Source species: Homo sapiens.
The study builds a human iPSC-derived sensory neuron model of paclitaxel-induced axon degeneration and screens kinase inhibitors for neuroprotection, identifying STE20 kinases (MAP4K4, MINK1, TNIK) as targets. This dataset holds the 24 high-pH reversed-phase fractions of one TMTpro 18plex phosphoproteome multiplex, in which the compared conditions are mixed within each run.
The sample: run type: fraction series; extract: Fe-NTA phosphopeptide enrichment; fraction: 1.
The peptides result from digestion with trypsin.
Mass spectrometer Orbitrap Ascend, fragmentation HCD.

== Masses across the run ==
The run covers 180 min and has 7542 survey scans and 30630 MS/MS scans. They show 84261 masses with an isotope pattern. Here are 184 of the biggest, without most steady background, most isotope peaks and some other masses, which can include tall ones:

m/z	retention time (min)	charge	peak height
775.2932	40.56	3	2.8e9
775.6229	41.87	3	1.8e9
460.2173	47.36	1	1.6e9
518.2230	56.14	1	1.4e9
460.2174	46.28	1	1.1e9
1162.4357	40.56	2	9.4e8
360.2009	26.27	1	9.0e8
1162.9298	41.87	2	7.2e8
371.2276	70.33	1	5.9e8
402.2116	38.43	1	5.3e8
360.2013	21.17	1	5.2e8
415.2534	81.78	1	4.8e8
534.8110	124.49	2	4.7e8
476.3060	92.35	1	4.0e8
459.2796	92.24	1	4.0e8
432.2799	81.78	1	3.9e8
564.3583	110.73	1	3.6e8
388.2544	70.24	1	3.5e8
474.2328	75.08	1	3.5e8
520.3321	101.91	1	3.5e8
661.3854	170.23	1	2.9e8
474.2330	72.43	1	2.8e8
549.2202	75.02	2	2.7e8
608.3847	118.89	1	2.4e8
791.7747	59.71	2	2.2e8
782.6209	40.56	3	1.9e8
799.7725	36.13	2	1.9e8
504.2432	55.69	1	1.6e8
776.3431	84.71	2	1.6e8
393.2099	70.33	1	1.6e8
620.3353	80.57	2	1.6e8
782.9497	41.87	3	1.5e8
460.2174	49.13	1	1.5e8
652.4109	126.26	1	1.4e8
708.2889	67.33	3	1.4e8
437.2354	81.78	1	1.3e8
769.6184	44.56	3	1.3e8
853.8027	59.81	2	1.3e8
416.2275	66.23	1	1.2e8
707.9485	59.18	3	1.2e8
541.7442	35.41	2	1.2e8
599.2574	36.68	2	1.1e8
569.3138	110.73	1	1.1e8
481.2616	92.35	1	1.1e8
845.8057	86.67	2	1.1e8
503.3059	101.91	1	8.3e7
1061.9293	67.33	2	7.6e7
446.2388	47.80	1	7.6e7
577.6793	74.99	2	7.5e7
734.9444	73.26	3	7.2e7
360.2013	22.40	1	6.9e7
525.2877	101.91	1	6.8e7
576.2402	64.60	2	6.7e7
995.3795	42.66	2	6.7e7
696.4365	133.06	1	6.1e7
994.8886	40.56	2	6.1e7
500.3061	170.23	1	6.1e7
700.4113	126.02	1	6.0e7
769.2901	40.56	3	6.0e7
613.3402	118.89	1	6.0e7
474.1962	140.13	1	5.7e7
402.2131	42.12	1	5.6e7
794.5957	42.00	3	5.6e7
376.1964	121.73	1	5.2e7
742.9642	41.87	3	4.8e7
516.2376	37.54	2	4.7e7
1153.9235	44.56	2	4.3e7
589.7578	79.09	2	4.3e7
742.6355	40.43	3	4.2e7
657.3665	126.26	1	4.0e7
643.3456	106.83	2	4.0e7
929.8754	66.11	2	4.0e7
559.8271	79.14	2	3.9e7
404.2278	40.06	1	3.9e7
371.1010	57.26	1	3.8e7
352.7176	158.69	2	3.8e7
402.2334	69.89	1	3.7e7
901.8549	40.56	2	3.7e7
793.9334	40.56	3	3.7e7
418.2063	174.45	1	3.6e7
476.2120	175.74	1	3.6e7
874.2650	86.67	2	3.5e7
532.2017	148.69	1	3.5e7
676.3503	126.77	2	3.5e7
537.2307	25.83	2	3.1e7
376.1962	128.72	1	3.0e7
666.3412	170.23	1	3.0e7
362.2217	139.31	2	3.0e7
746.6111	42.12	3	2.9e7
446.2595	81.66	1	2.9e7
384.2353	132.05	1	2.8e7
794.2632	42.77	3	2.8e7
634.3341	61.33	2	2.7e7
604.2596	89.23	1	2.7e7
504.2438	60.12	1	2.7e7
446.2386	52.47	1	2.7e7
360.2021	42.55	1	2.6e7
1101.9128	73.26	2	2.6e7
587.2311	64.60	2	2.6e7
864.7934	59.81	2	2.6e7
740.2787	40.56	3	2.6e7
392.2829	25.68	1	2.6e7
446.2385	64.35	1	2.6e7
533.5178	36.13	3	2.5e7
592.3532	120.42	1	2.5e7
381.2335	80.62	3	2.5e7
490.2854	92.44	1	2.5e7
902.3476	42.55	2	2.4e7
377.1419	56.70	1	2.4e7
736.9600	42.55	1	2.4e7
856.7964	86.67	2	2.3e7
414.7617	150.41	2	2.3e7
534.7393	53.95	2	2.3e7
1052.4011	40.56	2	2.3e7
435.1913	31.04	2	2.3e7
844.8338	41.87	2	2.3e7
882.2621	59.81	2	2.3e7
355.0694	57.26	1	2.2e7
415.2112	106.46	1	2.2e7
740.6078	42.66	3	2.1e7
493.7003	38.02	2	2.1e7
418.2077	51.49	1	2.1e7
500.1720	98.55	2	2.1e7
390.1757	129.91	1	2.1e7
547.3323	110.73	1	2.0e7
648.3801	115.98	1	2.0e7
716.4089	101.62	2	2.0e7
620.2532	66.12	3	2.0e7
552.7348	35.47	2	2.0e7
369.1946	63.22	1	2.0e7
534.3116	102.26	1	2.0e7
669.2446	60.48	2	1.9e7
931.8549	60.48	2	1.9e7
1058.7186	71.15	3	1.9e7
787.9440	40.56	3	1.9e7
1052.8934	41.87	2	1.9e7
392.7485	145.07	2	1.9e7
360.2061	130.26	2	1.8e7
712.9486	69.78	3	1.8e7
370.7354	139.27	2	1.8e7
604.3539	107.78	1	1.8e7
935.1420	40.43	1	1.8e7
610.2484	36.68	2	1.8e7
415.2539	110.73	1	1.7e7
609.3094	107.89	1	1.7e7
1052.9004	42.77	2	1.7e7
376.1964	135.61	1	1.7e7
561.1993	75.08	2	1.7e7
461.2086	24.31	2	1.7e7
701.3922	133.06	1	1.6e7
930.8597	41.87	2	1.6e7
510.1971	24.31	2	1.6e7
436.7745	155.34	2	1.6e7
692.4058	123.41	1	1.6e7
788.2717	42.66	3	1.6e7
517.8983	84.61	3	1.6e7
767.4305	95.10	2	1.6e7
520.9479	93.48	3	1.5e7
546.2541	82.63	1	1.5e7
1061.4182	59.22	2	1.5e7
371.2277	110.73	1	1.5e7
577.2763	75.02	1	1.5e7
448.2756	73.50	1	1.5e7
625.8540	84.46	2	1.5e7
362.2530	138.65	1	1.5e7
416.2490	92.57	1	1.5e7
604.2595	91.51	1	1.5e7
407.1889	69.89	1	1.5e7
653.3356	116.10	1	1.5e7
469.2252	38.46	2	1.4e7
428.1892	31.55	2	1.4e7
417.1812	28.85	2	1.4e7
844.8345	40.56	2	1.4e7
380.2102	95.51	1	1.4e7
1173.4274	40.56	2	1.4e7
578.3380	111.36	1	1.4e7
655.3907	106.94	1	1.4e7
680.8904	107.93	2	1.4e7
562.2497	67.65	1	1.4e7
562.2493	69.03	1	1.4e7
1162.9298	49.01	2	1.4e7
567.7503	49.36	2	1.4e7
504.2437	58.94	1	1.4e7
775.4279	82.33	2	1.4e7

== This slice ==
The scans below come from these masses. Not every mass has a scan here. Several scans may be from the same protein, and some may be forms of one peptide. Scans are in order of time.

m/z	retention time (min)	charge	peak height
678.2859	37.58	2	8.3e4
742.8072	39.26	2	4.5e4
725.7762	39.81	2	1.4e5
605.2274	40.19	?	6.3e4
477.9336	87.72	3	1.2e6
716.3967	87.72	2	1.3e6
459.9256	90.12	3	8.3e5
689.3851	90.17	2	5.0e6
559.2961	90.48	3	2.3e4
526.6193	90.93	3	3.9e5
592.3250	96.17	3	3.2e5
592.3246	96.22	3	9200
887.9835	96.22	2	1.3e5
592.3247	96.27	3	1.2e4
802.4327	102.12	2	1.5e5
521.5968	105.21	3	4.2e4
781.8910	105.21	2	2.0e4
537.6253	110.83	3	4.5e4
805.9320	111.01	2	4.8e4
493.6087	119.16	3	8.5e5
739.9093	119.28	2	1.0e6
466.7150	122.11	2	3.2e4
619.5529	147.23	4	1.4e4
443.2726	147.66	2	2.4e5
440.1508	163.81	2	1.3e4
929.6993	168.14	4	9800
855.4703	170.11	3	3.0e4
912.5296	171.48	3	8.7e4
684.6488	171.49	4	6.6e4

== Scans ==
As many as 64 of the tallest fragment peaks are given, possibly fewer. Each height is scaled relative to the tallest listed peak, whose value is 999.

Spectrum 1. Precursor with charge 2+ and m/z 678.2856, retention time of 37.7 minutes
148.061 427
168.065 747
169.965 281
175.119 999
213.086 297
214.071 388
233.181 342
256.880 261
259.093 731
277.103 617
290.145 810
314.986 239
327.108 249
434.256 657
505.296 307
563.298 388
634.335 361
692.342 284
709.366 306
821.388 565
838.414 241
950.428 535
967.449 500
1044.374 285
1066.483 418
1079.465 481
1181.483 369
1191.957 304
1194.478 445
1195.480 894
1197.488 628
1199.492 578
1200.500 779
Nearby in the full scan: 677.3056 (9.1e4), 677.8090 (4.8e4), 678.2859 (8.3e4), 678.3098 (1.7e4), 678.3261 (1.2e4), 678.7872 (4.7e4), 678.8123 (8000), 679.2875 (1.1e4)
Call: [TMTpro]-EEEEEEEE
Assignment confidence: 99%
Other possibilities: none
From: Protein scribble homolog (SCRIB, Q14160) (or a close relative)
What each peak is:
148.061 427 y1
168.065 747 ?
169.965 281 ?
175.119 999 ?
213.086 297 ?
214.071 388 ?
233.181 342 ?
256.880 261 ?
259.093 731 y2-H2O
277.103 617 y2
290.145 810 ?
314.986 239 ?
327.108 249 ?
434.256 657 b1
505.296 307 ?
563.298 388 b2
634.335 361 ?
692.342 284 b3
709.366 306 ?
821.388 565 b4
838.414 241 ?
950.428 535 b5
967.449 500 ?
1044.374 285 ?
1066.483 418 ?
1079.465 481 b6
1181.483 369 ?
1191.957 304 ?
1194.478 445 ?
1195.480 894 ?
1197.488 628 ?
1199.492 578 ?
1200.500 779 ?

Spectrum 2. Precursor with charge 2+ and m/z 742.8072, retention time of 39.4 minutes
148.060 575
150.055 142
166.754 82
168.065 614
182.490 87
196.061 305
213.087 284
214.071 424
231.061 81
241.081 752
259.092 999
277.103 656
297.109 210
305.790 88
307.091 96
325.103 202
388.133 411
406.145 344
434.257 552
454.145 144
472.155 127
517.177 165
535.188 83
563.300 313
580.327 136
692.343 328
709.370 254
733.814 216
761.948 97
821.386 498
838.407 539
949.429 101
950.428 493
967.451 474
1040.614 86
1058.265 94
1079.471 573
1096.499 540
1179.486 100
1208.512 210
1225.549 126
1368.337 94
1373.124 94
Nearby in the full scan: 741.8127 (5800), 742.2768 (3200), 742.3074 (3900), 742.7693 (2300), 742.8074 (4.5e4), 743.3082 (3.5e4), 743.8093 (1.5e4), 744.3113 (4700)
Compared with scan 1, this peptide measures about 129.04 Da heavier. Shared peaks include that scan's b1, b2, b3, b4, b5, b6, y1 and y2.
Call: [TMTpro]-EEEEEEEEE
Assignment confidence: 99%
Other possibilities: none
From: Protein scribble homolog (SCRIB, Q14160) (or a close relative)
What each peak is:
148.060 575 y1
150.055 142 ?
166.754 82 ?
168.065 614 ?
182.490 87 ?
196.061 305 ?
213.087 284 ?
214.071 424 ?
231.061 81 ?
241.081 752 ?
259.092 999 y2-H2O
277.103 656 y2
297.109 210 ?
305.790 88 ?
307.091 96 ?
325.103 202 ?
388.133 411 y3-H2O
406.145 344 y3
434.257 552 b1
454.145 144 ?
472.155 127 ?
517.177 165 y4-H2O
535.188 83 y4
563.300 313 b2
580.327 136 ?
692.343 328 b3
709.370 254 ?
733.814 216 ?
761.948 97 ?
821.386 498 b4
838.407 539 ?
949.429 101 ?
950.428 493 b5
967.451 474 ?
1040.614 86 ?
1058.265 94 ?
1079.471 573 b6
1096.499 540 ?
1179.486 100 ?
1208.512 210 b7
1225.549 126 ?
1368.337 94 ?
1373.124 94 ?

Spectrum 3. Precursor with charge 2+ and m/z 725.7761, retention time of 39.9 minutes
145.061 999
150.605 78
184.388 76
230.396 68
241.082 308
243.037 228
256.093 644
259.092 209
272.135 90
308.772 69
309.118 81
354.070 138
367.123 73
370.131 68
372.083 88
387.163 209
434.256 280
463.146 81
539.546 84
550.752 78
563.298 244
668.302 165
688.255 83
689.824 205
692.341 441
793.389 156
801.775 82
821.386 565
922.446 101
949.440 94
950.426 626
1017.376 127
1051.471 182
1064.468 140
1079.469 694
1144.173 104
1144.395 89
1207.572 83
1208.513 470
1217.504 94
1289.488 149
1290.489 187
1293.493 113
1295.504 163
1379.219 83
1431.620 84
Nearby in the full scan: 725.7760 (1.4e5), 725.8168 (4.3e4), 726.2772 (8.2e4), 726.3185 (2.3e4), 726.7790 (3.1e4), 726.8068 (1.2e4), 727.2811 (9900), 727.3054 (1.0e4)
Call: [TMTpro]-EEEEEEEGS[Phospho]
Assignment confidence: 99%
Other possibilities: none
From: Protein scribble homolog (SCRIB, Q14160) (or a close relative)
What each peak is:
145.061 999 y2-H3PO4
150.605 78 ?
184.388 76 ?
230.396 68 ?
241.082 308 internal EE-H2O
243.037 228 y2
256.093 644 ?
259.092 209 internal EE
272.135 90 ?
308.772 69 ?
309.118 81 ?
354.070 138 y3-H2O
367.123 73 ?
370.131 68 ?
372.083 88 y3
387.163 209 ?
434.256 280 b1
463.146 81 ?
539.546 84 ?
550.752 78 ?
563.298 244 b2
668.302 165 ?
688.255 83 ?
689.824 205 ?
692.341 441 b3
793.389 156 a4
801.775 82 ?
821.386 565 b4
922.446 101 ?
949.440 94 ?
950.426 626 b5
1017.376 127 ?
1051.471 182 a6
1064.468 140 ?
1079.469 694 b6
1144.173 104 ?
1144.395 89 ?
1207.572 83 ?
1208.513 470 b7
1217.504 94 ?
1289.488 149 ?
1290.489 187 ?
1293.493 113 ?
1295.504 163 ?
1379.219 83 ?
1431.620 84 ?

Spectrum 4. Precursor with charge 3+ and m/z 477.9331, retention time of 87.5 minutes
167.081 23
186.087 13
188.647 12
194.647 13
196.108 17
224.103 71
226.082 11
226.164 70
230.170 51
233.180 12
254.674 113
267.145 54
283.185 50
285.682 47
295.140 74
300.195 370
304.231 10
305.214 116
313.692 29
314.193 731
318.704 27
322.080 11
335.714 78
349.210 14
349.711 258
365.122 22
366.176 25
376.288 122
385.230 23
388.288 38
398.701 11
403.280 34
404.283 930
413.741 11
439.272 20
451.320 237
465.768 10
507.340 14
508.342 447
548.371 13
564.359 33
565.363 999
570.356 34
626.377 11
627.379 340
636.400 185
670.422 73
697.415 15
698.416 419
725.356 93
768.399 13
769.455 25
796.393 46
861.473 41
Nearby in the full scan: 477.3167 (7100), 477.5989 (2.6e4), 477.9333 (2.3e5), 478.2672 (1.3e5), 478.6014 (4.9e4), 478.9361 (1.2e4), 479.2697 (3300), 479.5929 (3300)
Call: [TMTpro]-VPS[Phospho]GAAGGK[TMTpro]
Assignment confidence: 99%
Other possibilities: none
From: Protein scribble homolog (SCRIB, Q14160)
What each peak is:
167.081 23 ?
186.087 13 internal AGG
188.647 12 ?
194.647 13 ?
196.108 17 ?
224.103 71 ?
226.082 11 ?
226.164 70 y1²⁺
230.170 51 ?
233.180 12 ?
254.674 113 y2²⁺
267.145 54 ?
283.185 50 y3²⁺
285.682 47 ?
295.140 74 ?
300.195 370 ?
304.231 10 ?
305.214 116 cleaved tag
313.692 29 ?
314.193 731 ?
318.704 27 y4²⁺
322.080 11 internal PS[Phospho]G
335.714 78 ?
349.210 14 ?
349.711 258 ?
365.122 22 ?
366.176 25 ?
376.288 122 a1
385.230 23 ?
388.288 38 ?
398.701 11 ?
403.280 34 ?
404.283 930 b1
413.741 11 ?
439.272 20 ?
451.320 237 y1
465.768 10 y8-H3PO4²⁺
507.340 14 ?
508.342 447 y2
548.371 13 ?
564.359 33 ?
565.363 999 y3
570.356 34 b3-H3PO4
626.377 11 ?
627.379 340 b4-H3PO4
636.400 185 y4
670.422 73 ?
697.415 15 ?
698.416 419 b5-H3PO4
725.356 93 b4
768.399 13 a5
769.455 25 b6-H3PO4
796.393 46 b5
861.473 41 ?

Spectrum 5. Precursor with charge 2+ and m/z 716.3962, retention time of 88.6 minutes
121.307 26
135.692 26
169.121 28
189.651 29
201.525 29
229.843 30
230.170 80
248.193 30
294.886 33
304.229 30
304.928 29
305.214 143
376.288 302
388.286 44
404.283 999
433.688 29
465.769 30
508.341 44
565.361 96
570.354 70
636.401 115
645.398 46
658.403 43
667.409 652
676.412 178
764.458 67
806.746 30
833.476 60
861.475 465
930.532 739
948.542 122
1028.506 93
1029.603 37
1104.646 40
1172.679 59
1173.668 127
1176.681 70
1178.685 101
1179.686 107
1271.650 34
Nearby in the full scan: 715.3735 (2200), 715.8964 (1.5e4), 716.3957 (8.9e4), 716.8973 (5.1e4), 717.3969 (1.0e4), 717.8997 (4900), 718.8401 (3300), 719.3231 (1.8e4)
Same neutral mass as scan 4, in a different charge state. Recurring here: that scan's b1, y2, y3 and y4.
Call: [TMTpro]-VPS[Phospho]GAAGGK[TMTpro]
Assignment confidence: 99%
Other possibilities: none
From: Protein scribble homolog (SCRIB, Q14160)
What each peak is:
121.307 26 ?
135.692 26 ?
169.121 28 ?
189.651 29 ?
201.525 29 ?
229.843 30 ?
230.170 80 ?
248.193 30 ?
294.886 33 ?
304.229 30 ?
304.928 29 ?
305.214 143 cleaved tag
376.288 302 a1
388.286 44 ?
404.283 999 b1
433.688 29 ?
465.769 30 y8-H3PO4²⁺
508.341 44 y2
565.361 96 y3
570.354 70 b3-H3PO4
636.401 115 y4
645.398 46 ?
658.403 43 ?
667.409 652 precursor-H3PO4²⁺
676.412 178 ?
764.458 67 y6
806.746 30 ?
833.476 60 y7-H3PO4
861.475 465 ?
930.532 739 y8-H3PO4
948.542 122 ?
1028.506 93 y8
1029.603 37 ?
1104.646 40 ?
1172.679 59 ?
1173.668 127 ?
1176.681 70 ?
1178.685 101 ?
1179.686 107 ?
1271.650 34 ?

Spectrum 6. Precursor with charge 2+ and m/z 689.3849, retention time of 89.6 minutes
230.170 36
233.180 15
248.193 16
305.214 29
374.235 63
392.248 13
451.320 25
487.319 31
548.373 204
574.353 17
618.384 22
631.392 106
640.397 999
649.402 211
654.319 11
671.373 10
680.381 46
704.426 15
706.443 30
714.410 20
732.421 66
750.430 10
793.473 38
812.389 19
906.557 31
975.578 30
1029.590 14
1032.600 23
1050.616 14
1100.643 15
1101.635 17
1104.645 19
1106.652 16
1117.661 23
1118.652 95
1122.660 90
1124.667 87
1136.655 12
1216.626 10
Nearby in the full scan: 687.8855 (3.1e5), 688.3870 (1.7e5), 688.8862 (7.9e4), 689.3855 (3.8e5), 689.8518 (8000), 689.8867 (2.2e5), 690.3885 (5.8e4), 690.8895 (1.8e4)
Call: [TMTpro]-S[Phospho]LSGTPK[TMTpro]
Assignment confidence: 99%
Other possibilities: none
From: Protein KIBRA (WWC1, Q8IX03)
What each peak is:
230.170 36 ?
233.180 15 ?
248.193 16 ?
305.214 29 cleaved tag
374.235 63 ?
392.248 13 ?
451.320 25 y1
487.319 31 b2-H3PO4
548.373 204 y2
574.353 17 b3-H3PO4
618.384 22 ?
631.392 106 ?
640.397 999 precursor-H3PO4²⁺
649.402 211 ?
654.319 11 b3-H2O
671.373 10 ?
680.381 46 precursor-H2O²⁺
704.426 15 ?
706.443 30 y4
714.410 20 ?
732.421 66 b5-H3PO4
750.430 10 ?
793.473 38 y5
812.389 19 b5-H2O
906.557 31 y6
975.578 30 ?
1029.590 14 ?
1032.600 23 ?
1050.616 14 ?
1100.643 15 ?
1101.635 17 ?
1104.645 19 ?
1106.652 16 ?
1117.661 23 ?
1118.652 95 ?
1122.660 90 ?
1124.667 87 ?
1136.655 12 ?
1216.626 10 ?

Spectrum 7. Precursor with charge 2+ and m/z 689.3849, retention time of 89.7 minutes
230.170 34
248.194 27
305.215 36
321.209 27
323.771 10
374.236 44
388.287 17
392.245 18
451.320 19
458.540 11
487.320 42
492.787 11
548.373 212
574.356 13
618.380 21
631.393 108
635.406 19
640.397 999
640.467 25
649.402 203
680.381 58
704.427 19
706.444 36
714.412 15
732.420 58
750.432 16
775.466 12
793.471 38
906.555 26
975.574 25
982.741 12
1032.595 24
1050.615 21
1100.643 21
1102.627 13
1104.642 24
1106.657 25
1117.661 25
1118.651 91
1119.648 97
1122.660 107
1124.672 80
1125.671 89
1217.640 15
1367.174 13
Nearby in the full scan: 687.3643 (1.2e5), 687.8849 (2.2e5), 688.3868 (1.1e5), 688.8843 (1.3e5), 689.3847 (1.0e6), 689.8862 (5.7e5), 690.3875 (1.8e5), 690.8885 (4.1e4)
The same precursor as scan 6 and at about the same time. Shared peaks include that scan's y1, y2, y4, y5 and y6.
Call: [TMTpro]-S[Phospho]LSGTPK[TMTpro]
Assignment confidence: 98%
Other possibilities: none
From: Protein KIBRA (WWC1, Q8IX03)
What each peak is:
230.170 34 ?
248.194 27 ?
305.215 36 cleaved tag
321.209 27 ?
323.771 10 ?
374.236 44 ?
388.287 17 ?
392.245 18 ?
451.320 19 y1
458.540 11 ?
487.320 42 b2-H3PO4
492.787 11 ?
548.373 212 y2
574.356 13 b3-H3PO4
618.380 21 ?
631.393 108 ?
635.406 19 ?
640.397 999 precursor-H3PO4²⁺
640.467 25 ?
649.402 203 ?
680.381 58 precursor-H2O²⁺
704.427 19 ?
706.444 36 y4
714.412 15 ?
732.420 58 b5-H3PO4
750.432 16 ?
775.466 12 y5-H2O
793.471 38 y5
906.555 26 y6
975.574 25 ?
982.741 12 ?
1032.595 24 ?
1050.615 21 ?
1100.643 21 ?
1102.627 13 ?
1104.642 24 ?
1106.657 25 ?
1117.661 25 ?
1118.651 91 ?
1119.648 97 ?
1122.660 107 ?
1124.672 80 ?
1125.671 89 ?
1217.640 15 ?
1367.174 13 ?

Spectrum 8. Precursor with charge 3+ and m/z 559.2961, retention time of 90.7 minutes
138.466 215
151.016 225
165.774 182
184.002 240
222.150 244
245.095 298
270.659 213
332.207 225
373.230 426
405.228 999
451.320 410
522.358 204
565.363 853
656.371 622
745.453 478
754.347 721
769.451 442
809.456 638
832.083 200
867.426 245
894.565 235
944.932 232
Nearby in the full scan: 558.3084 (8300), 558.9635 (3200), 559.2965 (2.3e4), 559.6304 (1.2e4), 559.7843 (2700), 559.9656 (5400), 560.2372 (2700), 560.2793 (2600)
Call: [TMTpro]-S[Phospho]PNAIPM[Oxidation]NK[TMTpro]
Assignment confidence: 99%
Other possibilities: none
From: Capping protein-inhibiting regulator of actin dynamics (CRACD, Q6ZU35)
What each peak is:
138.466 215 ?
151.016 225 ?
165.774 182 ?
184.002 240 ?
222.150 244 ?
245.095 298 internal PM[Oxidation]
270.659 213 ?
332.207 225 ?
373.230 426 y4-CH4SO²⁺
405.228 999 y4²⁺
451.320 410 y1
522.358 204 ?
565.363 853 y2
656.371 622 b4-H3PO4
745.453 478 y4-CH4SO
754.347 721 b4
769.451 442 b5-H3PO4
809.456 638 y4
832.083 200 ?
867.426 245 b5
894.565 235 ?
944.932 232 ?

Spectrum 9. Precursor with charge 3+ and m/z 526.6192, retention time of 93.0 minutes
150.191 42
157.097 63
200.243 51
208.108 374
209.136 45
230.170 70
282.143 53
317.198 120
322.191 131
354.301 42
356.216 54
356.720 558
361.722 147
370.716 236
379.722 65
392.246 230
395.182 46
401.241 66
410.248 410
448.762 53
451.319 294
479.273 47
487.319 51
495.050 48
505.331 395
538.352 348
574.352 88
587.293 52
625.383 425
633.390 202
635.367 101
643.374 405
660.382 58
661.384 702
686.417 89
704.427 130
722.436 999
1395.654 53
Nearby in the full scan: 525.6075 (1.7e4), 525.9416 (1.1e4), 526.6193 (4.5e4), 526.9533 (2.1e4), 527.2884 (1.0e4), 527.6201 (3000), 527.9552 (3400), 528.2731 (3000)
Call: [TMTpro]-SLSS[Phospho]PPSSK[TMTpro]
Assignment confidence: 80%
Other possibilities: [TMTpro]-SLS[Phospho]SPPSSK[TMTpro], probability 15%
The peaks do not settle the modification site.
From: Nuclear factor 1 B-type (NFIB, O00712)
What each peak is for the leading candidate:
150.191 42 ?
157.097 63 ?
200.243 51 ?
208.108 374 ?
209.136 45 ?
230.170 70 ?
282.143 53 internal PPS
317.198 120 ?
322.191 131 ?
354.301 42 ?
356.216 54 ?
356.720 558 ?
361.722 147 y4²⁺
370.716 236 ?
379.722 65 ?
392.246 230 b1
395.182 46 ?
401.241 66 y5-H2O²⁺
410.248 410 y5²⁺
448.762 53 ?
451.319 294 y1
479.273 47 ?
487.319 51 b2-H2O
495.050 48 ?
505.331 395 b2
538.352 348 y2
574.352 88 b3-H2O
587.293 52 ?
625.383 425 y3
633.390 202 ?
635.367 101 ?
643.374 405 ?
660.382 58 ?
661.384 702 b4-H3PO4
686.417 89 ?
704.427 130 y4-H2O
722.436 999 y4
1395.654 53 ?

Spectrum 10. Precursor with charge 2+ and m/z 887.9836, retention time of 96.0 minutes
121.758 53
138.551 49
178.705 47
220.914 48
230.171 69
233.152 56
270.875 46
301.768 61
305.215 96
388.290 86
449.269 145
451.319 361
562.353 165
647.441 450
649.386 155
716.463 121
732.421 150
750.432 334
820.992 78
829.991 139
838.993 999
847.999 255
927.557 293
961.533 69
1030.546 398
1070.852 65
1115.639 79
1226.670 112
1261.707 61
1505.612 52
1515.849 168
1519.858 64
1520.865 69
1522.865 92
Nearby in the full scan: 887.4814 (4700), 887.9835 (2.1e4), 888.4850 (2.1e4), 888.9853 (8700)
Call: [TMTpro]-GSISTPNS[Phospho]PVK[TMTpro]
Assignment confidence: 99%
Other possibilities: none
From: Tetratricopeptide repeat protein 28 (TTC28, Q96AY4)
What each peak is:
121.758 53 ?
138.551 49 ?
178.705 47 ?
220.914 48 ?
230.171 69 ?
233.152 56 ?
270.875 46 ?
301.768 61 ?
305.215 96 cleaved tag
388.290 86 ?
449.269 145 b2
451.319 361 y1
562.353 165 b3
647.441 450 y3
649.386 155 b4
716.463 121 y4-H3PO4
732.421 150 b5-H2O
750.432 334 b5
820.992 78 ?
829.991 139 ?
838.993 999 precursor-H3PO4²⁺
847.999 255 ?
927.557 293 y6-H3PO4
961.533 69 b7
1030.546 398 b8-H3PO4
1070.852 65 ?
1115.639 79 y8-H3PO4
1226.670 112 b10-H3PO4
1261.707 61 ?
1505.612 52 ?
1515.849 168 ?
1519.858 64 ?
1520.865 69 ?
1522.865 92 ?

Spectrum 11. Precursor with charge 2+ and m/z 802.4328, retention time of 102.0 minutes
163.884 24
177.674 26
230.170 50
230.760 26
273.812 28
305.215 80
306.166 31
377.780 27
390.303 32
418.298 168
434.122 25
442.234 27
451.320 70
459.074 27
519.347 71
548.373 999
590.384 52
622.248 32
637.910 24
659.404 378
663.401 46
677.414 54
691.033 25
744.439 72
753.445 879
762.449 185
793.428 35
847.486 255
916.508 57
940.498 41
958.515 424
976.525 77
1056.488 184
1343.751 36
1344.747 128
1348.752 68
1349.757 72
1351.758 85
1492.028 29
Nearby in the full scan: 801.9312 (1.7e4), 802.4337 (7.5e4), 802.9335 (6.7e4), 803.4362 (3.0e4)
Call: [TMTpro]-LTAS[Phospho]PSDPK[TMTpro]
Assignment confidence: 95%
Other possibilities: none
From: Putative Polycomb group protein ASXL2 (ASXL2, Q76L83)
What each peak is:
163.884 24 ?
177.674 26 ?
230.170 50 ?
230.760 26 ?
273.812 28 ?
305.215 80 cleaved tag
306.166 31 ?
377.780 27 ?
390.303 32 a1
418.298 168 b1
434.122 25 ?
442.234 27 ?
451.320 70 y1
459.074 27 ?
519.347 71 b2
548.373 999 y2
590.384 52 b3
622.248 32 ?
637.910 24 ?
659.404 378 b4-H3PO4
663.401 46 y3
677.414 54 ?
691.033 25 ?
744.439 72 ?
753.445 879 precursor-H3PO4²⁺
762.449 185 ?
793.428 35 precursor-H2O²⁺
847.486 255 y5
916.508 57 y6-H3PO4
940.498 41 ?
958.515 424 b7-H3PO4
976.525 77 ?
1056.488 184 b7
1343.751 36 ?
1344.747 128 ?
1348.752 68 ?
1349.757 72 ?
1351.758 85 ?
1492.028 29 ?

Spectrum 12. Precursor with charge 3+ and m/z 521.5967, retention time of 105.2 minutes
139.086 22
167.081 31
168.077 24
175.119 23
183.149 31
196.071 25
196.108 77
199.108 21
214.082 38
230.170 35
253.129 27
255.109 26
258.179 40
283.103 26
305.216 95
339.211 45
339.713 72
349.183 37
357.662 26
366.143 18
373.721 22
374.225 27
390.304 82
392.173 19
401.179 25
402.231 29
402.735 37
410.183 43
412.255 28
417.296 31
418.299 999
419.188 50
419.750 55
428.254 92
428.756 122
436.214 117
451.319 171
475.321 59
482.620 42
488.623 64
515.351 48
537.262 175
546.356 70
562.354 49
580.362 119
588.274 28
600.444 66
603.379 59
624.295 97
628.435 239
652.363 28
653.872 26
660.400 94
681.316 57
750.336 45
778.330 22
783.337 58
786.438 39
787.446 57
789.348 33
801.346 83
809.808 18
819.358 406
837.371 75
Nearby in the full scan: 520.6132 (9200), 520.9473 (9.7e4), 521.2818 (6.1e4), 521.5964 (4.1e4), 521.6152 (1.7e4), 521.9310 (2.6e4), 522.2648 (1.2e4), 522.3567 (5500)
Call: [TMTpro]-LPISS[Phospho]GSTSSSR
Assignment confidence: 90%
Other possibilities: [TMTpro]-LPIS[Phospho]SGSTSSSR, probability 10%
The peaks do not settle the modification site.
From: Adhesion G-protein coupled receptor G1 (ADGRG1, Q9Y653)
What each peak is for the leading candidate:
139.086 22 ?
167.081 31 ?
168.077 24 ?
175.119 23 y1
183.149 31 ?
196.071 25 ?
196.108 77 ?
199.108 21 ?
214.082 38 ?
230.170 35 ?
253.129 27 ?
255.109 26 ?
258.179 40 ?
283.103 26 ?
305.216 95 cleaved tag
339.211 45 ?
339.713 72 ?
349.183 37 y3
357.662 26 ?
366.143 18 ?
373.721 22 ?
374.225 27 ?
390.304 82 a1
392.173 19 ?
401.179 25 ?
402.231 29 ?
402.735 37 ?
410.183 43 ?
412.255 28 ?
417.296 31 ?
418.299 999 b1
419.188 50 y4-NH3
419.750 55 ?
428.254 92 ?
428.756 122 ?
436.214 117 y4
451.319 171 ?
475.321 59 ?
482.620 42 ?
488.623 64 ?
515.351 48 b2
537.262 175 y5
546.356 70 ?
562.354 49 ?
580.362 119 ?
588.274 28 ?
600.444 66 a3
603.379 59 ?
624.295 97 y6
628.435 239 b3
652.363 28 ?
653.872 26 ?
660.400 94 ?
681.316 57 y7
750.336 45 y8-H3PO4
778.330 22 ?
783.337 58 ?
786.438 39 ?
787.446 57 ?
789.348 33 ?
801.346 83 ?
809.808 18 ?
819.358 406 ?
837.371 75 y9-H3PO4

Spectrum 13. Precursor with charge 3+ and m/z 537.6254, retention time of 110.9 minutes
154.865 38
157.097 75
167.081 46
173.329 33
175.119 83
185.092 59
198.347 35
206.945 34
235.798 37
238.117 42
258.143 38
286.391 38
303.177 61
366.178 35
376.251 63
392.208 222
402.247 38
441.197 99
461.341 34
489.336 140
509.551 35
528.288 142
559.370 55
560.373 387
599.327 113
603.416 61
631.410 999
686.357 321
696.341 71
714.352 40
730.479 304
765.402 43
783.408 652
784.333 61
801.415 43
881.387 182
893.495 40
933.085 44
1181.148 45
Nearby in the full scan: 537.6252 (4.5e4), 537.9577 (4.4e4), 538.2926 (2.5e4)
Call: [TMTpro]-ALAAVPSAGS[Phospho]VQR
Assignment confidence: 95%
Other possibilities: none
From: Protein scribble homolog (SCRIB, Q14160)
What each peak is:
154.865 38 ?
157.097 75 internal PS-CO
167.081 46 internal PS-H2O
173.329 33 ?
175.119 83 y1
185.092 59 internal PS
198.347 35 ?
206.945 34 ?
235.798 37 ?
238.117 42 ?
258.143 38 ?
286.391 38 ?
303.177 61 y2
366.178 35 ?
376.251 63 b1
392.208 222 y8-H3PO4²⁺
402.247 38 y3
441.197 99 y8²⁺
461.341 34 a2
489.336 140 b2
509.551 35 ?
528.288 142 y5-H3PO4
559.370 55 ?
560.373 387 b3
599.327 113 y6-H3PO4
603.416 61 a4
631.410 999 b4
686.357 321 y7-H3PO4
696.341 71 ?
714.352 40 ?
730.479 304 b5
765.402 43 ?
783.408 652 y8-H3PO4
784.333 61 y7
801.415 43 ?
881.387 182 y8
893.495 40 ?
933.085 44 ?
1181.148 45 ?

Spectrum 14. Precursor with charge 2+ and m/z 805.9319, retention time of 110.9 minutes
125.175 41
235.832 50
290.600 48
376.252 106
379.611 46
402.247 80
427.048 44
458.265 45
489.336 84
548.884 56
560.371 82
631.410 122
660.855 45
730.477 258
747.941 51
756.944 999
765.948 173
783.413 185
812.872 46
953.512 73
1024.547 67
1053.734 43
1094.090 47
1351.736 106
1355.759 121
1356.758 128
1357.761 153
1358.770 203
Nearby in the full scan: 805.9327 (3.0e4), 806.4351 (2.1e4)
Same neutral mass as scan 13, at another charge and at about the same time. The peaks in common include that scan's b1, b2, b3, b4, b5 and y3.
Call: [TMTpro]-ALAAVPSAGS[Phospho]VQR
Assignment confidence: 60%
Other possibilities: [TMTpro]-ALAAVPS[Phospho]AGSVQR, probability 40%
The peaks do not settle the modification site.
From: Protein scribble homolog (SCRIB, Q14160)
What each peak is for the leading candidate:
125.175 41 ?
235.832 50 ?
290.600 48 ?
376.252 106 b1
379.611 46 ?
402.247 80 y3
427.048 44 ?
458.265 45 ?
489.336 84 b2
548.884 56 ?
560.371 82 b3
631.410 122 b4
660.855 45 ?
730.477 258 b5
747.941 51 ?
756.944 999 precursor-H3PO4²⁺
765.948 173 ?
783.413 185 y8-H3PO4
812.872 46 ?
953.512 73 y10-H3PO4
1024.547 67 y11-H3PO4
1053.734 43 ?
1094.090 47 ?
1351.736 106 ?
1355.759 121 ?
1356.758 128 ?
1357.761 153 ?
1358.770 203 ?

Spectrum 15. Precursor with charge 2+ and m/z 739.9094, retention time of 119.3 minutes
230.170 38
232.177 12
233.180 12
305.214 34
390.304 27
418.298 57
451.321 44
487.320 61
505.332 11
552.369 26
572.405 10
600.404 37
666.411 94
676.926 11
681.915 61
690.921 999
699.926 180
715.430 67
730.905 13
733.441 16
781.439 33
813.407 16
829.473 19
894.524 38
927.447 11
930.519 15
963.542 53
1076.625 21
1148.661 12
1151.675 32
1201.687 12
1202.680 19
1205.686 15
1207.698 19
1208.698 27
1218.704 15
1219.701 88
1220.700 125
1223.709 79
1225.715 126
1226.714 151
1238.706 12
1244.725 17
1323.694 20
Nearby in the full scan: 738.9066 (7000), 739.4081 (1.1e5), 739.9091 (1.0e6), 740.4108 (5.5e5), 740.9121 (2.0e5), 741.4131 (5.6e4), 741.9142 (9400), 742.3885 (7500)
Call: [TMTpro]-LS[Phospho]LDNTK[TMTpro]
Assignment confidence: 98%
Other possibilities: none
From: Reticulon-4 (RTN4, Q9NQC3)
What each peak is:
230.170 38 ?
232.177 12 ?
233.180 12 ?
305.214 34 cleaved tag
390.304 27 a1
418.298 57 b1
451.321 44 y1
487.320 61 b2-H3PO4
505.332 11 ?
552.369 26 y2
572.405 10 ?
600.404 37 b3-H3PO4
666.411 94 y3
676.926 11 ?
681.915 61 ?
690.921 999 precursor-H3PO4²⁺
699.926 180 ?
715.430 67 b4-H3PO4
730.905 13 precursor-H2O²⁺
733.441 16 ?
781.439 33 y4
813.407 16 b4
829.473 19 b5-H3PO4
894.524 38 y5
927.447 11 b5
930.519 15 b6-H3PO4
963.542 53 y6-H3PO4
1076.625 21 ?
1148.661 12 ?
1151.675 32 ?
1201.687 12 ?
1202.680 19 ?
1205.686 15 ?
1207.698 19 ?
1208.698 27 ?
1218.704 15 ?
1219.701 88 ?
1220.700 125 ?
1223.709 79 ?
1225.715 126 ?
1226.714 151 ?
1238.706 12 ?
1244.725 17 ?
1323.694 20 ?

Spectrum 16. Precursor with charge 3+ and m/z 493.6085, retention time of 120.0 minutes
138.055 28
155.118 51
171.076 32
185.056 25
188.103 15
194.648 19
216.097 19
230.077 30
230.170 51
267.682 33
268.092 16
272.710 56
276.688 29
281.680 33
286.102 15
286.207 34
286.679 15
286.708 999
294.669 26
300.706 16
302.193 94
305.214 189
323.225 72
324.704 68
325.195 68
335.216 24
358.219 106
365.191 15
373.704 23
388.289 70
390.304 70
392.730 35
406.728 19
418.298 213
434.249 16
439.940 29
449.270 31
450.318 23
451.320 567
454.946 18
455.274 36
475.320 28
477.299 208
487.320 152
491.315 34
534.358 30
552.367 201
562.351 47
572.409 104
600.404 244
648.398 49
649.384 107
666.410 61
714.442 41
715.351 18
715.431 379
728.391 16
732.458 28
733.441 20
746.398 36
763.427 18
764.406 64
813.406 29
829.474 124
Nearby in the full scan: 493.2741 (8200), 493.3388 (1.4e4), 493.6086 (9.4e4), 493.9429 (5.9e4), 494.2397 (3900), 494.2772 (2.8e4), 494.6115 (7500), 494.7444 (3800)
Same neutral mass as scan 15, at another charge. The peaks in common include scan 15's b1, b4, y1, y2 and y3.
Call: [TMTpro]-LS[Phospho]LDNTK[TMTpro]
Assignment confidence: 98%
Other possibilities: none
From: Reticulon-4 (RTN4, Q9NQC3)
What each peak is:
138.055 28 ?
155.118 51 ?
171.076 32 ?
185.056 25 ?
188.103 15 internal NT-CO
194.648 19 ?
216.097 19 internal NT
230.077 30 internal DN
230.170 51 ?
267.682 33 y2-H2O²⁺
268.092 16 ?
272.710 56 ?
276.688 29 y2²⁺
281.680 33 ?
286.102 15 ?
286.207 34 ?
286.679 15 ?
286.708 999 ?
294.669 26 ?
300.706 16 ?
302.193 94 ?
305.214 189 cleaved tag
323.225 72 ?
324.704 68 y3-H2O²⁺
325.195 68 y3-NH3²⁺
335.216 24 ?
358.219 106 ?
365.191 15 ?
373.704 23 ?
388.289 70 ?
390.304 70 a1
392.730 35 ?
406.728 19 ?
418.298 213 b1
434.249 16 ?
439.940 29 ?
449.270 31 ?
450.318 23 ?
451.320 567 y1
454.946 18 ?
455.274 36 ?
475.320 28 ?
477.299 208 ?
487.320 152 b2-H3PO4
491.315 34 ?
534.358 30 y2-H2O
552.367 201 y2
562.351 47 ?
572.409 104 ?
600.404 244 b3-H3PO4
648.398 49 y3-H2O
649.384 107 y3-NH3
666.410 61 y3
714.442 41 ?
715.351 18 ?
715.431 379 b4-H3PO4
728.391 16 ?
732.458 28 ?
733.441 20 ?
746.398 36 ?
763.427 18 y4-H2O
764.406 64 y4-NH3
813.406 29 b4
829.474 124 b5-H3PO4

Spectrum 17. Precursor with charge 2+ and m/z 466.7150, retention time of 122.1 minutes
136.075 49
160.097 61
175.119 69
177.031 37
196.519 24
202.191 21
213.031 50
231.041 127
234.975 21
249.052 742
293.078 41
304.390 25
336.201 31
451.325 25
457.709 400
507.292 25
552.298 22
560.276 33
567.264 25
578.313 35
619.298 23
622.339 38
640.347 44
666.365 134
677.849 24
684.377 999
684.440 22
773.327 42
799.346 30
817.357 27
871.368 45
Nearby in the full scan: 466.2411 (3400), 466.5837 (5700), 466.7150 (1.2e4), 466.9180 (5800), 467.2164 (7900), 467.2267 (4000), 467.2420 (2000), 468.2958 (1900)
Call: none found

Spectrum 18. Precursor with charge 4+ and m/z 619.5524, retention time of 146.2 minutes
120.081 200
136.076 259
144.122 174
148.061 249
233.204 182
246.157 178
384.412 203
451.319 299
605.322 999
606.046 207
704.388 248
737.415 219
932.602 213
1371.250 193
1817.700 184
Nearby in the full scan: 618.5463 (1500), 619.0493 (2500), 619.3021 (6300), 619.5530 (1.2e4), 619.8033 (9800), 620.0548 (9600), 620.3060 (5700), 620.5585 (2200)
Call: unknown

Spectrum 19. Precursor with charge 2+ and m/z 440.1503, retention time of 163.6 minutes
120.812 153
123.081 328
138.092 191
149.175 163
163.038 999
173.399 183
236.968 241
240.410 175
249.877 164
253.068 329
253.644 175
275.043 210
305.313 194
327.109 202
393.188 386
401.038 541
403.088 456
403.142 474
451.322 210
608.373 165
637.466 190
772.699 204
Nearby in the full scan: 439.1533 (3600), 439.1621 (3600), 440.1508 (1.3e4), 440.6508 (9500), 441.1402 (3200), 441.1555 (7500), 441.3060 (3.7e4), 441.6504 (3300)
Call: no reliable match

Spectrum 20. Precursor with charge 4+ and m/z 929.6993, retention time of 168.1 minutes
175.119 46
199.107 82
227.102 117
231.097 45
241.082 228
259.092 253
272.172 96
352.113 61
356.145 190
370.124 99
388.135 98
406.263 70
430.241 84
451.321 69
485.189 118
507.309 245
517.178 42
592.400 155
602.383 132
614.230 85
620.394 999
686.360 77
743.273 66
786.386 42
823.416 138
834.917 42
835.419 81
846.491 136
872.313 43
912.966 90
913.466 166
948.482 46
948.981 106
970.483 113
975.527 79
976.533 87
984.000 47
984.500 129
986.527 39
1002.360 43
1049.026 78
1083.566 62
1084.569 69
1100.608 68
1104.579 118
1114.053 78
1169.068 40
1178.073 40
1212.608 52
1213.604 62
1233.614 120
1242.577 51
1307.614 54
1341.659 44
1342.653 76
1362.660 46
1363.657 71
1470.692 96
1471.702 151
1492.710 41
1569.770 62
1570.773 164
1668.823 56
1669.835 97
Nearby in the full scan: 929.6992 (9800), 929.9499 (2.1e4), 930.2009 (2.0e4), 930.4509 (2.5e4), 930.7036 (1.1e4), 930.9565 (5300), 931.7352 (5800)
Call: [TMTpro]-TTIPEEEEEEEEAAGVVVEEELFHQQGTPR
Assignment confidence: 99%
Other possibilities: none
From: Lamin-B1 (LMNB1, P20700)
What each peak is:
175.119 46 y1
199.107 82 internal TP
227.102 117 internal PE
231.097 45 internal EE-CO
241.082 228 internal EE-H2O
259.092 253 internal EE
272.172 96 y2
352.113 61 ?
356.145 190 internal PEE
370.124 99 internal EEE-H2O
388.135 98 internal EEE
406.263 70 b1
430.241 84 y4
451.321 69 ?
485.189 118 internal PEEE
507.309 245 b2
517.178 42 internal EEEE
592.400 155 a3
602.383 132 b3-H2O
614.230 85 internal PEEEE
620.394 999 b3
686.360 77 y6
743.273 66 internal PEEEEE
786.386 42 ?
823.416 138 y7
834.917 42 y14²⁺
835.419 81 y14²⁺ 13C
846.491 136 b5
872.313 43 ?
912.966 90 y16²⁺
913.466 166 y16²⁺ 13C
948.482 46 y17²⁺
948.981 106 ?
970.483 113 y8
975.527 79 b6
976.533 87 b6 13C
984.000 47 y18²⁺
984.500 129 ?
986.527 39 ?
1002.360 43 ?
1049.026 78 ?
1083.566 62 y9
1084.569 69 y9 13C
1100.608 68 ?
1104.579 118 b7
1114.053 78 ?
1169.068 40 y21-NH3²⁺
1178.073 40 ?
1212.608 52 y10
1213.604 62 y10 13C
1233.614 120 b8
1242.577 51 ?
1307.614 54 ?
1341.659 44 y11
1342.653 76 ?
1362.660 46 b9
1363.657 71 b9 13C
1470.692 96 y12
1471.702 151 y12 13C
1492.710 41 ?
1569.770 62 y13
1570.773 164 ?
1668.823 56 y14
1669.835 97 y14 13C

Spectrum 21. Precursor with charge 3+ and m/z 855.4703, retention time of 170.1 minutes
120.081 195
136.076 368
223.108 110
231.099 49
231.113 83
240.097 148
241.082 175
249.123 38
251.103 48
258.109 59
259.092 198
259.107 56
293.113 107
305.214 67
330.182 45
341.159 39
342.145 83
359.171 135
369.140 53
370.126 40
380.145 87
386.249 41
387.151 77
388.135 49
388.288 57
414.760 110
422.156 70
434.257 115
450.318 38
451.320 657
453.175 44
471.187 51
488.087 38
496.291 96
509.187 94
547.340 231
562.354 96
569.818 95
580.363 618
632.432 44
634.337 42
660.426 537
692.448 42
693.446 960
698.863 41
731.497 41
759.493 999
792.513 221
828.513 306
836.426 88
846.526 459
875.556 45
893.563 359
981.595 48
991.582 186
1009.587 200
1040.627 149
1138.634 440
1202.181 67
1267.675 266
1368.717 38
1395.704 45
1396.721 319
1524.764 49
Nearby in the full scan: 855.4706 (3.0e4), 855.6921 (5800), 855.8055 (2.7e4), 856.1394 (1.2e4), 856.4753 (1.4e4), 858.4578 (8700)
Call: [TMTpro]-ELLVSYEEEQFTVLEK[TMTpro]
Assignment confidence: 99%
Other possibilities: none
From: Ribosomal biogenesis protein LAS1L (LAS1L, Q9Y4W2)
What each peak is:
120.081 195 imm(F)
136.076 368 imm(Y)
223.108 110 internal SY-CO
231.099 49 internal EE-CO
231.113 83 internal FT-H2O
240.097 148 internal EQ-H2O
241.082 175 internal EE-H2O
249.123 38 internal FT
251.103 48 internal SY
258.109 59 internal EQ
259.092 198 internal EE
259.107 56 ?
293.113 107 internal YE
305.214 67 cleaved tag
330.182 45 ?
341.159 39 ?
342.145 83 ?
359.171 135 ?
369.140 53 internal EEQ-H2O
370.126 40 internal EEE-H2O
380.145 87 internal SYE
386.249 41 ?
387.151 77 internal EEQ
388.135 49 internal EEE
388.288 57 ?
414.760 110 ?
422.156 70 internal YEE
434.257 115 b1
450.318 38 ?
451.320 657 y1
453.175 44 ?
471.187 51 ?
488.087 38 ?
496.291 96 ?
509.187 94 internal SYEE
547.340 231 b2
562.354 96 y2-H2O
569.818 95 ?
580.363 618 y2
632.432 44 a3
634.337 42 ?
660.426 537 b3
692.448 42 ?
693.446 960 y3
698.863 41 ?
731.497 41 a4
759.493 999 b4
792.513 221 y4
828.513 306 b5-H2O
836.426 88 ?
846.526 459 b5
875.556 45 y5-H2O
893.563 359 y5
981.595 48 a6
991.582 186 b6-H2O
1009.587 200 b6
1040.627 149 y6
1138.634 440 b7
1202.181 67 ?
1267.675 266 b8
1368.717 38 a9
1395.704 45 ?
1396.721 319 b9
1524.764 49 b10

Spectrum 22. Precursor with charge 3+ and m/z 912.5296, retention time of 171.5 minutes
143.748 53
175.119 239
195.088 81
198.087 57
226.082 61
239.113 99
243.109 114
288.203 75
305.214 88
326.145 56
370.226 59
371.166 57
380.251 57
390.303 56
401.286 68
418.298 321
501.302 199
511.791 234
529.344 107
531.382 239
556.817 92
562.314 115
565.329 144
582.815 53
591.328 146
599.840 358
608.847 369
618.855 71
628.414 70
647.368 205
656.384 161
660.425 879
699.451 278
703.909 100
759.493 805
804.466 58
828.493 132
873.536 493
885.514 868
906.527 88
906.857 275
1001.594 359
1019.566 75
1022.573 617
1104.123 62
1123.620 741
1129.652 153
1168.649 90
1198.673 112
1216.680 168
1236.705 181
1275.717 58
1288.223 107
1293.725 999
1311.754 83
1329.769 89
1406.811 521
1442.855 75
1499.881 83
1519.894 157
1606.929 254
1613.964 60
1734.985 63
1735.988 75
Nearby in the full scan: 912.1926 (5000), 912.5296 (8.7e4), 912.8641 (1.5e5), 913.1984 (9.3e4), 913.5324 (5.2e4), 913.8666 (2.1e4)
Call: [TMTpro]-LLEVNQQSLLGLTHGEAVQLLR
Assignment confidence: 99%
Other possibilities: none
From: Protein scribble homolog (SCRIB, Q14160)
What each peak is:
143.748 53 ?
175.119 239 y1
195.088 81 internal HG
198.087 57 ?
226.082 61 ?
239.113 99 internal TH
243.109 114 internal NQ
288.203 75 y2
305.214 88 cleaved tag
326.145 56 ?
370.226 59 ?
371.166 57 internal NQQ
380.251 57 ?
390.303 56 a1
401.286 68 y3
418.298 321 b1
501.302 199 ?
511.791 234 y9²⁺
529.344 107 y4
531.382 239 b2
556.817 92 ?
562.314 115 y10²⁺
565.329 144 ?
582.815 53 ?
591.328 146 ?
599.840 358 ?
608.847 369 ?
618.855 71 y11²⁺
628.414 70 y5
647.368 205 y12²⁺
656.384 161 ?
660.425 879 b3
699.451 278 y6
703.909 100 y13²⁺
759.493 805 b4
804.466 58 ?
828.493 132 y7
873.536 493 b5
885.514 868 y8
906.527 88 precursor-H2O³⁺
906.857 275 precursor-NH3³⁺
1001.594 359 b6
1019.566 75 ?
1022.573 617 y9
1104.123 62 b18²⁺
1123.620 741 y10
1129.652 153 b7
1168.649 90 ?
1198.673 112 b8-H2O
1216.680 168 b8
1236.705 181 y11
1275.717 58 y12-H2O
1288.223 107 ?
1293.725 999 y12
1311.754 83 b9-H2O
1329.769 89 b9
1406.811 521 y13
1442.855 75 b10
1499.881 83 b11
1519.894 157 y14
1606.929 254 y15
1613.964 60 ?
1734.985 63 y16
1735.988 75 y16 13C

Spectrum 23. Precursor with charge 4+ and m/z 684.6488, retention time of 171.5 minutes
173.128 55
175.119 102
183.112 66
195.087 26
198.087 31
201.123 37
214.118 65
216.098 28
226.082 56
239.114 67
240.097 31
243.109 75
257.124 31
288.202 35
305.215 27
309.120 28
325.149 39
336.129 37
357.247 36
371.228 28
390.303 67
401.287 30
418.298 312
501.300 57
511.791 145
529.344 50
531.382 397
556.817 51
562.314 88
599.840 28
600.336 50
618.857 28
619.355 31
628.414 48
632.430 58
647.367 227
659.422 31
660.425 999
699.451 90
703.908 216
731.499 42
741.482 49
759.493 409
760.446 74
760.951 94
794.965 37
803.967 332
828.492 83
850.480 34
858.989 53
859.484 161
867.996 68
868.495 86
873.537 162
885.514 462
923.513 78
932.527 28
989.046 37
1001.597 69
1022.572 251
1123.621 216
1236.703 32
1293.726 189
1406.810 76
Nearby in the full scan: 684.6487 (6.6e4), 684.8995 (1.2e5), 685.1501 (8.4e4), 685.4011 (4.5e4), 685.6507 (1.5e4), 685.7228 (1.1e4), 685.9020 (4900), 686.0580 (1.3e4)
The same neutral mass as scan 22, at another charge and at about the same time. Shared peaks include scan 22's y10, y10²⁺, y11, y11²⁺, y12, y12²⁺, y13 and y13²⁺.
Call: [TMTpro]-LLEVNQQSLLGLTHGEAVQLLR
Assignment confidence: 99%
Other possibilities: none
From: Protein scribble homolog (SCRIB, Q14160)
What each peak is:
173.128 55 internal SL-CO
175.119 102 y1
183.112 66 internal SL-H2O
195.087 26 internal HG
198.087 31 internal QS-H2O
201.123 37 internal SL
214.118 65 internal VN
216.098 28 internal QS
226.082 56 ?
239.114 67 internal TH
240.097 31 ?
243.109 75 internal NQ
257.124 31 internal QQ
288.202 35 y2
305.215 27 cleaved tag
309.120 28 ?
325.149 39 ?
336.129 37 ?
357.247 36 ?
371.228 28 internal SLLG
390.303 67 a1
401.287 30 y3
418.298 312 b1
501.300 57 ?
511.791 145 y9²⁺
529.344 50 y4
531.382 397 b2
556.817 51 ?
562.314 88 y10²⁺
599.840 28 ?
600.336 50 ?
618.857 28 y11²⁺
619.355 31 y11²⁺ 13C
628.414 48 y5
632.430 58 a3
647.367 227 y12²⁺
659.422 31 ?
660.425 999 b3
699.451 90 y6
703.908 216 y13²⁺
731.499 42 a4
741.482 49 b4-H2O
759.493 409 b4
760.446 74 y14²⁺
760.951 94 y14²⁺ 13C
794.965 37 y15-H2O²⁺
803.967 332 y15²⁺
828.492 83 y7
850.480 34 ?
858.989 53 y16-H2O²⁺
859.484 161 y16-NH3²⁺
867.996 68 y16²⁺
868.495 86 y8-NH3
873.537 162 b5
885.514 462 y8
923.513 78 y17-NH3²⁺
932.527 28 ?
989.046 37 y18²⁺
1001.597 69 b6
1022.572 251 y9
1123.621 216 y10
1236.703 32 y11
1293.726 189 y12
1406.810 76 y13

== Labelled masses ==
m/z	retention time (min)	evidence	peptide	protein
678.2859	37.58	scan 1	[TMTpro]-EEEEEEEE	SCRIB (or a close relative)
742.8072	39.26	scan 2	[TMTpro]-EEEEEEEEE	SCRIB (or a close relative)
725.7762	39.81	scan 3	[TMTpro]-EEEEEEEGS[Phospho]	SCRIB (or a close relative)
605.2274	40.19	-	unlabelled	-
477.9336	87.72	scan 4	[TMTpro]-VPS[Phospho]GAAGGK[TMTpro]	SCRIB
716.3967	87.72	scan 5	[TMTpro]-VPS[Phospho]GAAGGK[TMTpro]	SCRIB
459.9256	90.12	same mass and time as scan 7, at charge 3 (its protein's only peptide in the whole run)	[TMTpro]-S[Phospho]LSGTPK[TMTpro]	WWC1 (rests on one peptide)
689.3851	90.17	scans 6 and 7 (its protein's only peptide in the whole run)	[TMTpro]-S[Phospho]LSGTPK[TMTpro]	WWC1 (rests on one peptide)
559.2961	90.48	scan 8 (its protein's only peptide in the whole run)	[TMTpro]-S[Phospho]PNAIPM[Oxidation]NK[TMTpro]	CRACD (rests on one peptide)
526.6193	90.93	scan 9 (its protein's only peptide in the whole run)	[TMTpro]-SLSS[Phospho]PPSSK[TMTpro] (site uncertain)	NFIB (rests on one peptide)
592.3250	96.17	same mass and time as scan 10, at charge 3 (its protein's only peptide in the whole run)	[TMTpro]-GSISTPNS[Phospho]PVK[TMTpro]	TTC28 (rests on one peptide)
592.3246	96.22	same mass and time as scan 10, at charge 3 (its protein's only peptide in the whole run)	[TMTpro]-GSISTPNS[Phospho]PVK[TMTpro]	TTC28 (rests on one peptide)
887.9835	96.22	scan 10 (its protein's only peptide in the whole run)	[TMTpro]-GSISTPNS[Phospho]PVK[TMTpro]	TTC28 (rests on one peptide)
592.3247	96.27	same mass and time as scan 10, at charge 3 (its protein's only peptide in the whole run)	[TMTpro]-GSISTPNS[Phospho]PVK[TMTpro]	TTC28 (rests on one peptide)
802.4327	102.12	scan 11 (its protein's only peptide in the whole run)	[TMTpro]-LTAS[Phospho]PSDPK[TMTpro]	ASXL2 (rests on one peptide)
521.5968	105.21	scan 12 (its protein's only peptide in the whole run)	[TMTpro]-LPISS[Phospho]GSTSSSR (site uncertain)	ADGRG1 (rests on one peptide)
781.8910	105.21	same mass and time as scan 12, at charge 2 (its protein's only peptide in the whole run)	[TMTpro]-LPISS[Phospho]GSTSSSR (site uncertain)	ADGRG1 (rests on one peptide)
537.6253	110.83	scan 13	[TMTpro]-ALAAVPSAGS[Phospho]VQR	SCRIB
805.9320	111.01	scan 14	[TMTpro]-ALAAVPSAGS[Phospho]VQR (site uncertain)	SCRIB
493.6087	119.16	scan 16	[TMTpro]-LS[Phospho]LDNTK[TMTpro]	RTN4
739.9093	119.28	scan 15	[TMTpro]-LS[Phospho]LDNTK[TMTpro]	RTN4
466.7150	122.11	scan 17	unlabelled	-
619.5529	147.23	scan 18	unlabelled	-
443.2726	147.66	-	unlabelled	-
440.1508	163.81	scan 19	unlabelled	-
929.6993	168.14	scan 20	[TMTpro]-TTIPEEEEEEEEAAGVVVEEELFHQQGTPR	LMNB1
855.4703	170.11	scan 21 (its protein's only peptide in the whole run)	[TMTpro]-ELLVSYEEEQFTVLEK[TMTpro]	LAS1L (rests on one peptide)
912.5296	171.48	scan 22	[TMTpro]-LLEVNQQSLLGLTHGEAVQLLR	SCRIB
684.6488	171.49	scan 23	[TMTpro]-LLEVNQQSLLGLTHGEAVQLLR	SCRIB

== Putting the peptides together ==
- Scans 1, 2, 3, 4, 5, 13, 14, 22 and 23: 6 peptides of Protein scribble homolog (SCRIB, Q14160). These scans cover residues 660-668, 671-679, 1157-1178 and 1270-1291 of its 1655 residues. 3 of the peptides could also come from a close relative.